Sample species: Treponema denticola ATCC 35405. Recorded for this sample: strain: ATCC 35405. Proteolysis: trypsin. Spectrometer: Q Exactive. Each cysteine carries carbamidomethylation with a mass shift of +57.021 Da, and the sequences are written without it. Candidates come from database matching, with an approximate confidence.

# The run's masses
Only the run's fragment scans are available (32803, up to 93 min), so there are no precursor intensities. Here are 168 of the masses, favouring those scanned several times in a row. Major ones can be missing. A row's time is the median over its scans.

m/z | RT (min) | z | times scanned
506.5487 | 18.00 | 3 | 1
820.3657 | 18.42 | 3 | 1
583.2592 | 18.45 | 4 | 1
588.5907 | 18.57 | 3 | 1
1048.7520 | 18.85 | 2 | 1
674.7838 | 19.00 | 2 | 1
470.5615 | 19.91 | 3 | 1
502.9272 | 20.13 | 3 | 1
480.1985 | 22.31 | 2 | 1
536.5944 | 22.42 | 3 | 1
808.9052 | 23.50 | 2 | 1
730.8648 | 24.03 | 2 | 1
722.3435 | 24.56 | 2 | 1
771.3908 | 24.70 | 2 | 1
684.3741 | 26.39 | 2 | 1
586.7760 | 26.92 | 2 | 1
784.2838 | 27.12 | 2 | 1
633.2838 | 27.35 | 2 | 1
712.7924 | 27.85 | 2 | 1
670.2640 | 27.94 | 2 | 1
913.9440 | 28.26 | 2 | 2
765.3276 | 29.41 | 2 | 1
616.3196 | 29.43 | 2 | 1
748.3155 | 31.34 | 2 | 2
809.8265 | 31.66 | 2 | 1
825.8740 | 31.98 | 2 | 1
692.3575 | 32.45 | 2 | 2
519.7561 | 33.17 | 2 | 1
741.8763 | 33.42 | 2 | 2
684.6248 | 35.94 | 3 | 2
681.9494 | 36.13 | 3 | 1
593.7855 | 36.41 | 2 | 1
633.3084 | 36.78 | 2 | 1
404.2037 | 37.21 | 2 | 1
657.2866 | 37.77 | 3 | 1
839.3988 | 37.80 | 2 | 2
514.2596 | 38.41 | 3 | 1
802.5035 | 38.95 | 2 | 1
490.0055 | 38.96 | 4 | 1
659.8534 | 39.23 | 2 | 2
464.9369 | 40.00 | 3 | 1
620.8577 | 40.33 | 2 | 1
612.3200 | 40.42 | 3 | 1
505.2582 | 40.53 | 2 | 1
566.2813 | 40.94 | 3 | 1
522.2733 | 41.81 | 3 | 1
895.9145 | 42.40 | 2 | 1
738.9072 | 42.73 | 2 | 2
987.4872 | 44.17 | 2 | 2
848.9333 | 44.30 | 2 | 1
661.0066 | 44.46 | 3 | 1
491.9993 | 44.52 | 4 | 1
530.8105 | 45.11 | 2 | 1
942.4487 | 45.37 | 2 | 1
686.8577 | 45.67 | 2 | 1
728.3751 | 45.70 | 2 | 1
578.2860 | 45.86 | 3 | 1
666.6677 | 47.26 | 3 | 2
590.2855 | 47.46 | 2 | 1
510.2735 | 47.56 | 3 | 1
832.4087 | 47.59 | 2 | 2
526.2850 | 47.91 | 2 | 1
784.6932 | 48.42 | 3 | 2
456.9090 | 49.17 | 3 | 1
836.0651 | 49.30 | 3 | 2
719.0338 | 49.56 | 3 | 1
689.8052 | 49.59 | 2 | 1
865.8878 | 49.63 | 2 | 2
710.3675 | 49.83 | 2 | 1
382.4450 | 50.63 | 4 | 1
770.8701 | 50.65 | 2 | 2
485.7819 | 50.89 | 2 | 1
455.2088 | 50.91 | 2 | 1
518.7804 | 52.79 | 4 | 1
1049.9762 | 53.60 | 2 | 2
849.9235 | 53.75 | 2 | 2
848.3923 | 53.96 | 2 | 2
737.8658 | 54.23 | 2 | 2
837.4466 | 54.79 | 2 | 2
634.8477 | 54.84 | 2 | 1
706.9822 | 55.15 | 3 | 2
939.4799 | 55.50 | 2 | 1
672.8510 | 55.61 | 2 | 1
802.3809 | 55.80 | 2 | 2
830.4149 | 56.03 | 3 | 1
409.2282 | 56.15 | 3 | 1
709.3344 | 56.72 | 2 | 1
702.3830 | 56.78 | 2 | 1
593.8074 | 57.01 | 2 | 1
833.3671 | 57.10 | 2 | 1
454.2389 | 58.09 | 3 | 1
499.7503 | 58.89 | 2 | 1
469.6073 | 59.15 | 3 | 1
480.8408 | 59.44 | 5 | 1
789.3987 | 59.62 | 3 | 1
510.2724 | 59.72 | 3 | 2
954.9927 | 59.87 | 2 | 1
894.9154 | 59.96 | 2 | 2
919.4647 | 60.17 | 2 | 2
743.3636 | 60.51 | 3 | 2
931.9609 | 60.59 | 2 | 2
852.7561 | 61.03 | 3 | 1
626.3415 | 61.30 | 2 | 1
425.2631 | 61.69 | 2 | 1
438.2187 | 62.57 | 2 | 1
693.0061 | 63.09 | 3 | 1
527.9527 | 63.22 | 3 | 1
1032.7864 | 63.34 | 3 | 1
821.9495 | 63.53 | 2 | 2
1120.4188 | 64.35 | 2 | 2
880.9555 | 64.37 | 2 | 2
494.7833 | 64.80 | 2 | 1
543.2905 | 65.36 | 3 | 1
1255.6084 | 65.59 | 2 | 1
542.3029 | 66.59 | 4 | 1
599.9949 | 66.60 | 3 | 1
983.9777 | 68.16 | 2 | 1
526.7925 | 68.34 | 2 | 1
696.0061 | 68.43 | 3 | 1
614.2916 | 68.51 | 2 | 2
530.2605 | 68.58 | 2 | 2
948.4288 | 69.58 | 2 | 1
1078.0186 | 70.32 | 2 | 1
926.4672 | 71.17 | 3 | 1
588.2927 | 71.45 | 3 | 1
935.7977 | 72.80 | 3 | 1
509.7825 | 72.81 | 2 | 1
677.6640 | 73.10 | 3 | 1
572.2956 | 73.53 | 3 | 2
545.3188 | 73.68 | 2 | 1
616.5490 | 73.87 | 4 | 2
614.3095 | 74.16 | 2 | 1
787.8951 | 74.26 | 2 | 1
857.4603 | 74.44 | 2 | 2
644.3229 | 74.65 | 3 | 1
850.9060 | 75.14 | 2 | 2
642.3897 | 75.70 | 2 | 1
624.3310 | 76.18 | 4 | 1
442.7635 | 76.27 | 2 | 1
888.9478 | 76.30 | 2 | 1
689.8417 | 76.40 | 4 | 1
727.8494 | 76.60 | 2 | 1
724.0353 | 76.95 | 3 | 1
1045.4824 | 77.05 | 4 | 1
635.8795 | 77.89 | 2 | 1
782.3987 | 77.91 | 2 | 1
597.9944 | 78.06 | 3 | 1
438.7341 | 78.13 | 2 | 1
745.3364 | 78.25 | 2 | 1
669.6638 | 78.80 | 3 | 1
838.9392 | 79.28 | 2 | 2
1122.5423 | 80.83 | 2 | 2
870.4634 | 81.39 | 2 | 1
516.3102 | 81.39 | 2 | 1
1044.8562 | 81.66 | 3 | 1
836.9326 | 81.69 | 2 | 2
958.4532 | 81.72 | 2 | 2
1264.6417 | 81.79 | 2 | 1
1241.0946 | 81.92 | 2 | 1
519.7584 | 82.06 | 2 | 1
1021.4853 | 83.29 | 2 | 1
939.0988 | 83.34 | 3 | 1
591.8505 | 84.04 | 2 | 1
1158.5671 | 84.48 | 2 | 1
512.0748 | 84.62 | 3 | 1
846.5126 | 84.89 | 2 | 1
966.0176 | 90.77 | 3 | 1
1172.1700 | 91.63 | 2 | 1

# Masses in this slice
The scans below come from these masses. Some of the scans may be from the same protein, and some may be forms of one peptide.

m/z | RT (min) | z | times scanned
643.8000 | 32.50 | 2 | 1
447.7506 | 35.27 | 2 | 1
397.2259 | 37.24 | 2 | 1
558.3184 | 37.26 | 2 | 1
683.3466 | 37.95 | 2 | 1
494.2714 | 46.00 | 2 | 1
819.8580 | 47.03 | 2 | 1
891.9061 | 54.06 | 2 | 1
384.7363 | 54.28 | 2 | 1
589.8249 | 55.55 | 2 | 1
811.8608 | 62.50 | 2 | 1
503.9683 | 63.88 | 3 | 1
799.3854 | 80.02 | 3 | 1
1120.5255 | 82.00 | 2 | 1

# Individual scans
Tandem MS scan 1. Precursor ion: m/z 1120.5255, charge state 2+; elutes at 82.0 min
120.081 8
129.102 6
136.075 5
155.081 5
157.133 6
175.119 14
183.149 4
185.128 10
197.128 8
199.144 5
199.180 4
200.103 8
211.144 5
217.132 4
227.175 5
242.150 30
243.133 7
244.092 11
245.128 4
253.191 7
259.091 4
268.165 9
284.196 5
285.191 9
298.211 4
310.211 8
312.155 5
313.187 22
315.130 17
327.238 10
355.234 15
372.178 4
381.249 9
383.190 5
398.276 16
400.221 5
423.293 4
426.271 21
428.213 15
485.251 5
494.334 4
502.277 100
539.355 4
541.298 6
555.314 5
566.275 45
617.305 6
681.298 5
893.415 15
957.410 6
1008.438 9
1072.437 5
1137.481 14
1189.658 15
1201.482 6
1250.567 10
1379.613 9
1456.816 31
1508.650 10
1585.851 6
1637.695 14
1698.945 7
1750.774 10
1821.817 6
Candidate sequences:
- AGLLALEEEIEDFEDPFM(ox)R | very high, 99%
Fragment ions: 175.119 (y1), 566.275 (y4), 681.298 (y5), 957.410 (y7), 1072.437 (y8), 1201.482 (y9), 242.150 (b3), 355.234 (b4), 426.271 (b5), 539.355 (b6), 502.277 (y4-CH4SO), 617.305 (y5-CH4SO), 893.415 (y7-CH4SO), 1008.438 (y8-CH4SO), 1137.481 (y9-CH4SO), 1250.567 (y10-CH4SO), 1379.613 (y11-CH4SO), 1508.650 (y12-CH4SO), 1637.695 (y13-CH4SO), 1750.774 (y14-CH4SO), 1821.817 (y15-CH4SO), 327.238 (a4), 398.276 (a5), 284.196 (internal GLL), 298.211 (internal LLA), 372.178 (internal LEE), 120.081 (immonium F)

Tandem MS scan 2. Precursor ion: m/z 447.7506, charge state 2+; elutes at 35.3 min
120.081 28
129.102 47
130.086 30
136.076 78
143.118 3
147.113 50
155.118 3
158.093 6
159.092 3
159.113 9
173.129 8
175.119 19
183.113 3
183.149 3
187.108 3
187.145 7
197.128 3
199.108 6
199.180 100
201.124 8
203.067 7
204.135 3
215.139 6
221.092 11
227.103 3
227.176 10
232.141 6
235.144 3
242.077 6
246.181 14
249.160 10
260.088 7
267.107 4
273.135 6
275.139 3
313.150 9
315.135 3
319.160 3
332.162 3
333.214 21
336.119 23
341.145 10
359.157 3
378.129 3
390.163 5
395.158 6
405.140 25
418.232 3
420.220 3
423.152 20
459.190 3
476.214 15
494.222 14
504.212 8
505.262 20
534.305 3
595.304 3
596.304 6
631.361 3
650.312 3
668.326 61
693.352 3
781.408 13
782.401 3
Candidate sequences:
- IIYGDSVK | very high, 99%
Fragment ions: 147.113 (y1), 246.181 (y2), 333.214 (y3), 505.262 (y5), 668.326 (y6), 781.408 (y7), 227.176 (b2), 129.102 (y1-H2O), 130.086 (y1-NH3), 650.312 (y6-H2O), 199.180 (a2), 159.113 (internal SV-CO), 187.108 (internal SV), 203.067 (internal DS), 221.092 (internal YG), 242.077 (internal GDS-H2O), 260.088 (internal GDS), 336.119 (internal YGD), 359.157 (internal GDSV), 423.152 (internal YGDS), 136.076 (immonium Y)

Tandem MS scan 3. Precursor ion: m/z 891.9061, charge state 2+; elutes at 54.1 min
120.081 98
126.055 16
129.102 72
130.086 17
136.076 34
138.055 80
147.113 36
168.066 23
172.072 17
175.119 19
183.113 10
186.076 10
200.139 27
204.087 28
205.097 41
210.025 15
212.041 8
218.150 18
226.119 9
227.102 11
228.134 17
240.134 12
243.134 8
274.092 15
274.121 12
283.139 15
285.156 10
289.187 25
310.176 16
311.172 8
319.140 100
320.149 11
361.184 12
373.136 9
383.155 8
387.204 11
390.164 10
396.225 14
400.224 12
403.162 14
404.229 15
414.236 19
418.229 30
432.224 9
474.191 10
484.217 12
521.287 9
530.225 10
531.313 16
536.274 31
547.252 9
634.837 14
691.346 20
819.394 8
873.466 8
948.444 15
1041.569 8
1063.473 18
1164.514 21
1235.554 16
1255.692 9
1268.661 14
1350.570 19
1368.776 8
Candidate sequences: not identified

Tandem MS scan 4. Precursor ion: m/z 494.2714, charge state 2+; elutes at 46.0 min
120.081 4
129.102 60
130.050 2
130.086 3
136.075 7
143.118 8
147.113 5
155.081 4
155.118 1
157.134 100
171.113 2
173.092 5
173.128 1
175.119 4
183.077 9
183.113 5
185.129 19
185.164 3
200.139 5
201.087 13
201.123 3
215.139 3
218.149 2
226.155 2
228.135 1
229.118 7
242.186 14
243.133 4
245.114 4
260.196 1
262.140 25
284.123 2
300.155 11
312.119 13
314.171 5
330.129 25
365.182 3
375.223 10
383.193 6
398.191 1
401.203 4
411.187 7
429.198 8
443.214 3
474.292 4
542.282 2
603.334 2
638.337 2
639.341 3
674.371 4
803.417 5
Candidate sequences:
- AIEAEVLKD | very high, 99%
Fragment ions: 262.140 (y2), 375.223 (y3), 474.292 (y4), 603.334 (y5), 674.371 (y6), 803.417 (y7), 185.129 (b2), 314.171 (b3), 245.114 (y2-NH3), 157.134 (a2), 300.155 (internal AEV), 312.119 (internal EAE-H2O), 330.129 (internal EAE), 429.198 (internal EAEV), 443.214 (internal IEAE)

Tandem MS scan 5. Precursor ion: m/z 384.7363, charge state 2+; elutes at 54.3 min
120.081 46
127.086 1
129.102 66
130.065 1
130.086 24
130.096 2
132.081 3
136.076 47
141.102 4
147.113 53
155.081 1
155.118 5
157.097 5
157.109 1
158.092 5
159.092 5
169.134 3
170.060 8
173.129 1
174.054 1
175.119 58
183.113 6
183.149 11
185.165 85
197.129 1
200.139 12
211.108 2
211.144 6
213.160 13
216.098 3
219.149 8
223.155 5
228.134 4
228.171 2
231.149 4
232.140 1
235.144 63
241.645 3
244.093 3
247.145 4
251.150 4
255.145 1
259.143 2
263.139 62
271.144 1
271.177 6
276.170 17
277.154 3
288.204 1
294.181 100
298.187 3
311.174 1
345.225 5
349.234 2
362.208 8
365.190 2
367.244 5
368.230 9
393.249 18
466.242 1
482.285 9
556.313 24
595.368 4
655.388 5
Candidate sequences: no reliable match

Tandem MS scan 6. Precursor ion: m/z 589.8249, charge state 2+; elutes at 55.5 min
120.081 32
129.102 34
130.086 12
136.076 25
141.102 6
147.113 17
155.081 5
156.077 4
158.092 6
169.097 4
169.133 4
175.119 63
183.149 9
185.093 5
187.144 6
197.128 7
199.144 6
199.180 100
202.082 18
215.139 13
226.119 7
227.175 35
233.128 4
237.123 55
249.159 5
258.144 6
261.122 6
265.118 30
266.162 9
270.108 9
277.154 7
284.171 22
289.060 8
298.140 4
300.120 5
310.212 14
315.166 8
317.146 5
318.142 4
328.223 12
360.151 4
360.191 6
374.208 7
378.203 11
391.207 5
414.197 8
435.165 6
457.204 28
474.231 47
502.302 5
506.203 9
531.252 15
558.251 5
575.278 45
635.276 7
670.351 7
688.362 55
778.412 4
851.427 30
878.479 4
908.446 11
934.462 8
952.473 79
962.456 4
Candidate sequences:
- LITYLTPSDR | very high, 99%
Fragment ions: 175.119 (y1), 474.231 (y4), 575.278 (y5), 688.362 (y6), 851.427 (y7), 952.473 (y8), 227.175 (b2), 328.223 (b3), 158.092 (y1-NH3), 360.151 (y3-NH3), 457.204 (y4-NH3), 558.251 (y5-NH3), 670.351 (y6-H2O), 934.462 (y8-H2O), 310.212 (b3-H2O), 199.180 (a2), 185.093 (internal PS), 187.144 (internal IT-CO), 197.128 (internal IT-H2O), 215.139 (internal IT), 237.123 (internal TY-CO), 249.159 (internal YL-CO), 265.118 (internal TY), 277.154 (internal YL), 300.120 (internal PSD), 360.191 (internal ITY-H2O), 378.203 (internal ITY), 136.076 (immonium Y)

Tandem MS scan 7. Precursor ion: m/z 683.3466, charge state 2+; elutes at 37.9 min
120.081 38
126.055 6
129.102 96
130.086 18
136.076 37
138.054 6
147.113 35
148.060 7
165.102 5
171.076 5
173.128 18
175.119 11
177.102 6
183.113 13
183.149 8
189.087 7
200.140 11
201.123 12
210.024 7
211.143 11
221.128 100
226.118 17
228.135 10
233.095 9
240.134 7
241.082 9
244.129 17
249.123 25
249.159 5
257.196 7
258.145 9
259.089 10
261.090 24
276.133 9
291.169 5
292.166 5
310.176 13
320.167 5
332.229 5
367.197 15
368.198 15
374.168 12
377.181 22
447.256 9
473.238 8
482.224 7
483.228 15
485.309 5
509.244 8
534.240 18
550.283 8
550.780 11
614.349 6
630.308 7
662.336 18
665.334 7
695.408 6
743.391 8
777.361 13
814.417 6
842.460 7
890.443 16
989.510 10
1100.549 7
Candidate sequences:
- TFQVLDKKEEE | very high, 99%
Fragment ions: 148.060 (y1), 534.240 (y4), 662.336 (y5), 777.361 (y6), 890.443 (y7), 989.510 (y8), 249.123 (b2), 377.181 (b3), 259.089 (y2-H2O), 1100.549 (y9-NH3), 550.283 (y9-H2O 2+), 550.780 (y9-NH3 2+), 221.128 (a2), 485.309 (internal LDKK), 120.081 (immonium F)

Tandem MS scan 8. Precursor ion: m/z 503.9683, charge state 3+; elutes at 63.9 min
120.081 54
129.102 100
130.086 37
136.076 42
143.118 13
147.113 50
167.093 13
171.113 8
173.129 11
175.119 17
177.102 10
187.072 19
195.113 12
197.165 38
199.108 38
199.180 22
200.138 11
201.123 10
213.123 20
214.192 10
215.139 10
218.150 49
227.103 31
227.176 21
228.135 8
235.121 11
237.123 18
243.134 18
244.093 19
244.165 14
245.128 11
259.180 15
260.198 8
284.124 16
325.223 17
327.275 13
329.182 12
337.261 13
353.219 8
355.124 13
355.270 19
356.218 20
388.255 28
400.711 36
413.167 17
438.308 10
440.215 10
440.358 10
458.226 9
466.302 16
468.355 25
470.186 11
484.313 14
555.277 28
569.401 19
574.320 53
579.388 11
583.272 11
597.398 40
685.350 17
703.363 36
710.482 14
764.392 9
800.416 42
Candidate sequences:
- KIIIELPEGEGIAK | very high, 99%
Fragment ions: 147.113 (y1), 218.150 (y2), 388.255 (y4), 574.320 (y6), 703.363 (y7), 800.416 (y8), 400.711 (y8 2+), 355.270 (b3), 468.355 (b4), 597.398 (b5), 710.482 (b6), 129.102 (y1-H2O), 130.086 (y1-NH3), 200.138 (y2-H2O), 201.123 (y2-NH3), 685.350 (y7-H2O), 337.261 (b3-H2O), 579.388 (b5-H2O), 214.192 (a2), 327.275 (a3), 440.358 (a4), 569.401 (a5), 244.093 (internal GEG), 284.124 (internal PEG), 356.218 (internal IIE), 413.167 (internal PEGE), 470.186 (internal PEGEG), 583.272 (internal PEGEGI)

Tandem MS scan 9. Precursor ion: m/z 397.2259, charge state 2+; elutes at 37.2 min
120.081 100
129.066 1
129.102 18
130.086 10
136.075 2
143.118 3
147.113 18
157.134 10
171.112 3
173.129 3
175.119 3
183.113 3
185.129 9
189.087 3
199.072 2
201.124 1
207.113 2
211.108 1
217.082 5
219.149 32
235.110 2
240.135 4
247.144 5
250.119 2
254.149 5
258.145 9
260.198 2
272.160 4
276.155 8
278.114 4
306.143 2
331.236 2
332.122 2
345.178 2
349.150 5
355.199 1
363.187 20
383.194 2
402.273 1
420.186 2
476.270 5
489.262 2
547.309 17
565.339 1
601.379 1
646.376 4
Candidate sequences:
- FVALSEK | very high, 99%
Fragment ions: 147.113 (y1), 276.155 (y2), 363.187 (y3), 476.270 (y4), 547.309 (y5), 646.376 (y6), 247.144 (b2), 129.102 (y1-H2O), 130.086 (y1-NH3), 258.145 (y2-H2O), 345.178 (y3-H2O), 219.149 (a2), 143.118 (internal VA-CO), 157.134 (internal AL-CO), 171.112 (internal VA), 173.129 (internal LS-CO), 183.113 (internal LS-H2O), 185.129 (internal AL), 189.087 (internal SE-CO), 199.072 (internal SE-H2O), 201.124 (internal LS), 217.082 (internal SE), 254.149 (internal ALS-H2O), 272.160 (internal ALS), 120.081 (immonium F)

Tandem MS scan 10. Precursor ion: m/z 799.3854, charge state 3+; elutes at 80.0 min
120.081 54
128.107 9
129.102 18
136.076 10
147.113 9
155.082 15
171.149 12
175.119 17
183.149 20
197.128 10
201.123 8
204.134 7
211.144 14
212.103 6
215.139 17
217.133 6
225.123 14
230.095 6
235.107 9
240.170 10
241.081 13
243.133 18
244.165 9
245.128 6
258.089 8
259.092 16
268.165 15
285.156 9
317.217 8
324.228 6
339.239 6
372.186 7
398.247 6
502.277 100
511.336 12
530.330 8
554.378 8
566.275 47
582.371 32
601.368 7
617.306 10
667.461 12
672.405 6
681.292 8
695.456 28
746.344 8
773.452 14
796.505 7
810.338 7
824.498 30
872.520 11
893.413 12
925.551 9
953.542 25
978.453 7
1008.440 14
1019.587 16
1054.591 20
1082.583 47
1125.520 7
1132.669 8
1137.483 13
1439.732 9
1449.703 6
Against scan 1, the neutral mass is about 156.10 Da heavier. Recurring here: scan 1's y1 and y4. Shifted by that mass: scan 1's b3 to 398.247 (b4 here), b4 to 511.336 (b5 here), b5 to 582.371 (b6 here), b6 to 695.456 (b7 here).
Candidate sequences:
- RAGLLALEEEIEDFEDPFM(ox)R | very high, 99%
Fragment ions: 175.119 (y1), 566.275 (y4), 810.338 (y6), 398.247 (b4), 511.336 (b5), 582.371 (b6), 695.456 (b7), 824.498 (b8), 953.542 (b9), 1082.583 (b10), 1439.732 (b13), 502.277 (y4-CH4SO), 617.306 (y5-CH4SO), 746.344 (y6-CH4SO), 893.413 (y7-CH4SO), 1008.440 (y8-CH4SO), 1137.483 (y9-CH4SO), 554.378 (a6), 667.461 (a7), 796.505 (a8), 925.551 (a9), 1054.591 (a10), 120.081 (immonium F)

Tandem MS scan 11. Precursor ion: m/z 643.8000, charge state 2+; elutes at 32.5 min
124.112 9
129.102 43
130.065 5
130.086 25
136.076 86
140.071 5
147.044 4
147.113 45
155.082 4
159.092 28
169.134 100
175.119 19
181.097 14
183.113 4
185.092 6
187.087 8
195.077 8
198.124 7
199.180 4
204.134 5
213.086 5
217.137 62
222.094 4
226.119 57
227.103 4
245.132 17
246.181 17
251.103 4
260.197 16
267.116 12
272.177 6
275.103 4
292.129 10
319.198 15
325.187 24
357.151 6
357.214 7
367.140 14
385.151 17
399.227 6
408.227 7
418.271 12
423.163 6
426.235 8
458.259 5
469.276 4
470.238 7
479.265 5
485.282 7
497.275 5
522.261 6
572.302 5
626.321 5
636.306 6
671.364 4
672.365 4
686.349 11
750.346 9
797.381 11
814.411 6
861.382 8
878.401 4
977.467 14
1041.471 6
Candidate sequences:
- LMYQNNM(ox)EVK via the M+1 peak | very high, 99%
Fragment ions: 147.113 (y1), 246.181 (y2), 522.261 (y4), 636.306 (y5), 750.346 (y6), 878.401 (y7), 1041.471 (y8), 245.132 (b2), 129.102 (y1-H2O), 130.086 (y1-NH3), 357.214 (y3-H2O), 458.259 (y4-CH4SO), 572.302 (y5-CH4SO), 686.349 (y6-CH4SO), 814.411 (y7-CH4SO), 861.382 (y7-NH3), 977.467 (y8-CH4SO), 217.137 (a2), 357.151 (internal QNN), 136.076 (immonium Y)

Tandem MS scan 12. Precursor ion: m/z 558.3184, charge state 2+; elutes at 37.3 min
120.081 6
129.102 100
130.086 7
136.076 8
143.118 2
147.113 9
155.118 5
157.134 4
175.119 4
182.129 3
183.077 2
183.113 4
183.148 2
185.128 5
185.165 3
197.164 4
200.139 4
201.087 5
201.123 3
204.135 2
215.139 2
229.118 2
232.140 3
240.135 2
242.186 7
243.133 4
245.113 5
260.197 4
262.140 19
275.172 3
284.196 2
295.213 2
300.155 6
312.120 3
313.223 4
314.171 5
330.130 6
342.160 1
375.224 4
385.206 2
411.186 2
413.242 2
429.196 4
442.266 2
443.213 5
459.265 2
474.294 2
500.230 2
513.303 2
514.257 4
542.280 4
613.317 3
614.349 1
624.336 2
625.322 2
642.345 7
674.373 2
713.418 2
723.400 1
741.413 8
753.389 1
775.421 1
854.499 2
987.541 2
Relative to scan 4, this peptide measures about 128.09 Da heavier. The peaks in common include that scan's y2, y3, y4 and y6. Moved by the same mass: scan 4's b2 to 313.223 (b3 here), b3 to 442.266 (b4 here).
Candidate sequences:
- KAIEAEVLKD | very high, 99%
Fragment ions: 262.140 (y2), 375.224 (y3), 474.294 (y4), 674.373 (y6), 987.541 (y9), 200.139 (b2), 313.223 (b3), 442.266 (b4), 513.303 (b5), 642.345 (b6), 741.413 (b7), 854.499 (b8), 245.113 (y2-NH3), 182.129 (b2-H2O), 183.113 (b2-NH3), 295.213 (b3-H2O), 624.336 (b6-H2O), 625.322 (b6-NH3), 723.400 (b7-H2O), 614.349 (a6), 713.418 (a7), 300.155 (internal AEV), 312.120 (internal EAE-H2O), 314.171 (internal AIE), 330.130 (internal EAE), 385.206 (internal AIEA), 413.242 (internal AEVL), 429.196 (internal EAEV), 443.213 (internal IEAE)

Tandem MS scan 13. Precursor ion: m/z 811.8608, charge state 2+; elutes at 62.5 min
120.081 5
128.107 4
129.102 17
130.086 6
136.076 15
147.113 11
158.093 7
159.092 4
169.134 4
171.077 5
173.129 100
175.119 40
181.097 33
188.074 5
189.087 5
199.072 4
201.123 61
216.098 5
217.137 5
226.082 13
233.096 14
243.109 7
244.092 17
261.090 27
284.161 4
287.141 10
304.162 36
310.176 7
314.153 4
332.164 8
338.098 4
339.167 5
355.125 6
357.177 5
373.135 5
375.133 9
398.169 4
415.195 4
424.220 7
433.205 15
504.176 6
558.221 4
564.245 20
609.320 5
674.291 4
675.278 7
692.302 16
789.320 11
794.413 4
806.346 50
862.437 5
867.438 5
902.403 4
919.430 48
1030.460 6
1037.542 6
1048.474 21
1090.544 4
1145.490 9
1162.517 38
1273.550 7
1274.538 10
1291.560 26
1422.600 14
Candidate sequences:
- SLMENELNQMEER | very high, 99%
Fragment ions: 175.119 (y1), 304.162 (y2), 433.205 (y3), 564.245 (y4), 692.302 (y5), 806.346 (y6), 919.430 (y7), 1048.474 (y8), 1162.517 (y9), 1291.560 (y10), 1422.600 (y11), 201.123 (b2), 332.164 (b3), 158.093 (y1-NH3), 415.195 (y3-H2O), 674.291 (y5-H2O), 675.278 (y5-NH3), 789.320 (y6-NH3), 902.403 (y7-NH3), 1030.460 (y8-H2O), 1145.490 (y9-NH3), 1273.550 (y10-H2O), 1274.538 (y10-NH3), 314.153 (b3-H2O), 558.221 (b5-NH3), 173.129 (a2), 216.098 (internal EN-CO), 226.082 (internal EN-H2O), 233.096 (internal ME-CO), 243.109 (internal NQ), 244.092 (internal EN), 261.090 (internal ME), 339.167 (internal NEL-H2O), 355.125 (internal ENE-H2O), 357.177 (internal NEL), 373.135 (internal ENE), 375.133 (internal MEN), 504.176 (internal MENE)

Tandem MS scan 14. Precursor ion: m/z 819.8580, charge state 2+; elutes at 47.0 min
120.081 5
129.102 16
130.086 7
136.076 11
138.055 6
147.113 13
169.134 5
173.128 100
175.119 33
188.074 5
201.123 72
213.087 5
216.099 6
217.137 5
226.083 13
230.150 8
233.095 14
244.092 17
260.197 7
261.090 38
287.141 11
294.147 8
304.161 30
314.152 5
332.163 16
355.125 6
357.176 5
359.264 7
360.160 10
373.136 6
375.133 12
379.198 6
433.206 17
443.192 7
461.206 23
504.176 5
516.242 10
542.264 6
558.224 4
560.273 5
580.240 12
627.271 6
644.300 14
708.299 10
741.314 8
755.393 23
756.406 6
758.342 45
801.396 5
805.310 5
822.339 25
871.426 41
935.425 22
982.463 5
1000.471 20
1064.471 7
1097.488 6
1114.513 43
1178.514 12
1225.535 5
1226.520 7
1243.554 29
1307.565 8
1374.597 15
Relative to scan 13, this peptide measures about 15.99 Da heavier. The peaks in common include scan 13's b2, b3, y1, y2 and y3. Shifted by that mass: that scan's y4 to 580.240, y5 to 708.299, y6 to 822.339, y7 to 935.425, y8 to 1064.471.
Candidate sequences:
- SLMENELNQM(ox)EER | very high, 99%
Fragment ions: 175.119 (y1), 304.161 (y2), 433.206 (y3), 580.240 (y4), 708.299 (y5), 822.339 (y6), 935.425 (y7), 1064.471 (y8), 1178.514 (y9), 1307.565 (y10), 201.123 (b2), 332.163 (b3), 461.206 (b4), 516.242 (y4-CH4SO), 644.300 (y5-CH4SO), 758.342 (y6-CH4SO), 805.310 (y6-NH3), 871.426 (y7-CH4SO), 1000.471 (y8-CH4SO), 1114.513 (y9-CH4SO), 1243.554 (y10-CH4SO), 1374.597 (y11-CH4SO), 314.152 (b3-H2O), 443.192 (b4-H2O), 558.224 (b5-NH3), 173.128 (a2), 216.099 (internal EN-CO), 226.083 (internal EN-H2O), 233.095 (internal ME-CO), 244.092 (internal EN), 261.090 (internal ME), 355.125 (internal ENE-H2O), 357.176 (internal NEL), 373.136 (internal ENE), 375.133 (internal MEN), 504.176 (internal MENE)

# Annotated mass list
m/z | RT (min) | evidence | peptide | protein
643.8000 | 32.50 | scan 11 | LMYQNNM(ox)EVK via the M+1 peak | motA
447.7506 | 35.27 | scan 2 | IIYGDSVK | Uncharacterized protein (Q73QI6)
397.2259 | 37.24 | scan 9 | FVALSEK | motA
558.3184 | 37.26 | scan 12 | KAIEAEVLKD | motA
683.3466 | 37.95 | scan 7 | TFQVLDKKEEE | Uncharacterized protein (Q73QI6)
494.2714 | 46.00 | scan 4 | AIEAEVLKD | motA
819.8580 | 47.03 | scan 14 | SLMENELNQM(ox)EER | motA
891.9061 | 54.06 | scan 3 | unknown | -
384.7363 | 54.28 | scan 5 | unknown | -
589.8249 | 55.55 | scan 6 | LITYLTPSDR | motA
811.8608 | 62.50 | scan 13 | SLMENELNQMEER | motA
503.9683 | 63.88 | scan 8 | KIIIELPEGEGIAK | Uncharacterized protein (Q73QI6)
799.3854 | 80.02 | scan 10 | RAGLLALEEEIEDFEDPFM(ox)R | motA
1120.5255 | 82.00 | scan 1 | AGLLALEEEIEDFEDPFM(ox)R | motA

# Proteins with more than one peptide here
- Scans 1, 4, 6, 9, 10, 11, 12, 13 and 14: 8 peptides of Motility protein A (motA, F7IWN1). These scans cover residues 80-86, 89-108, 125-137, 206-215 and 240-259 of its 259 residues.
- Scans 2, 7 and 8: 3 peptides of Uncharacterized protein (TDE_0457, Q73QI6). These scans cover residues 51-58, 114-127 and 164-174 of its 174 residues.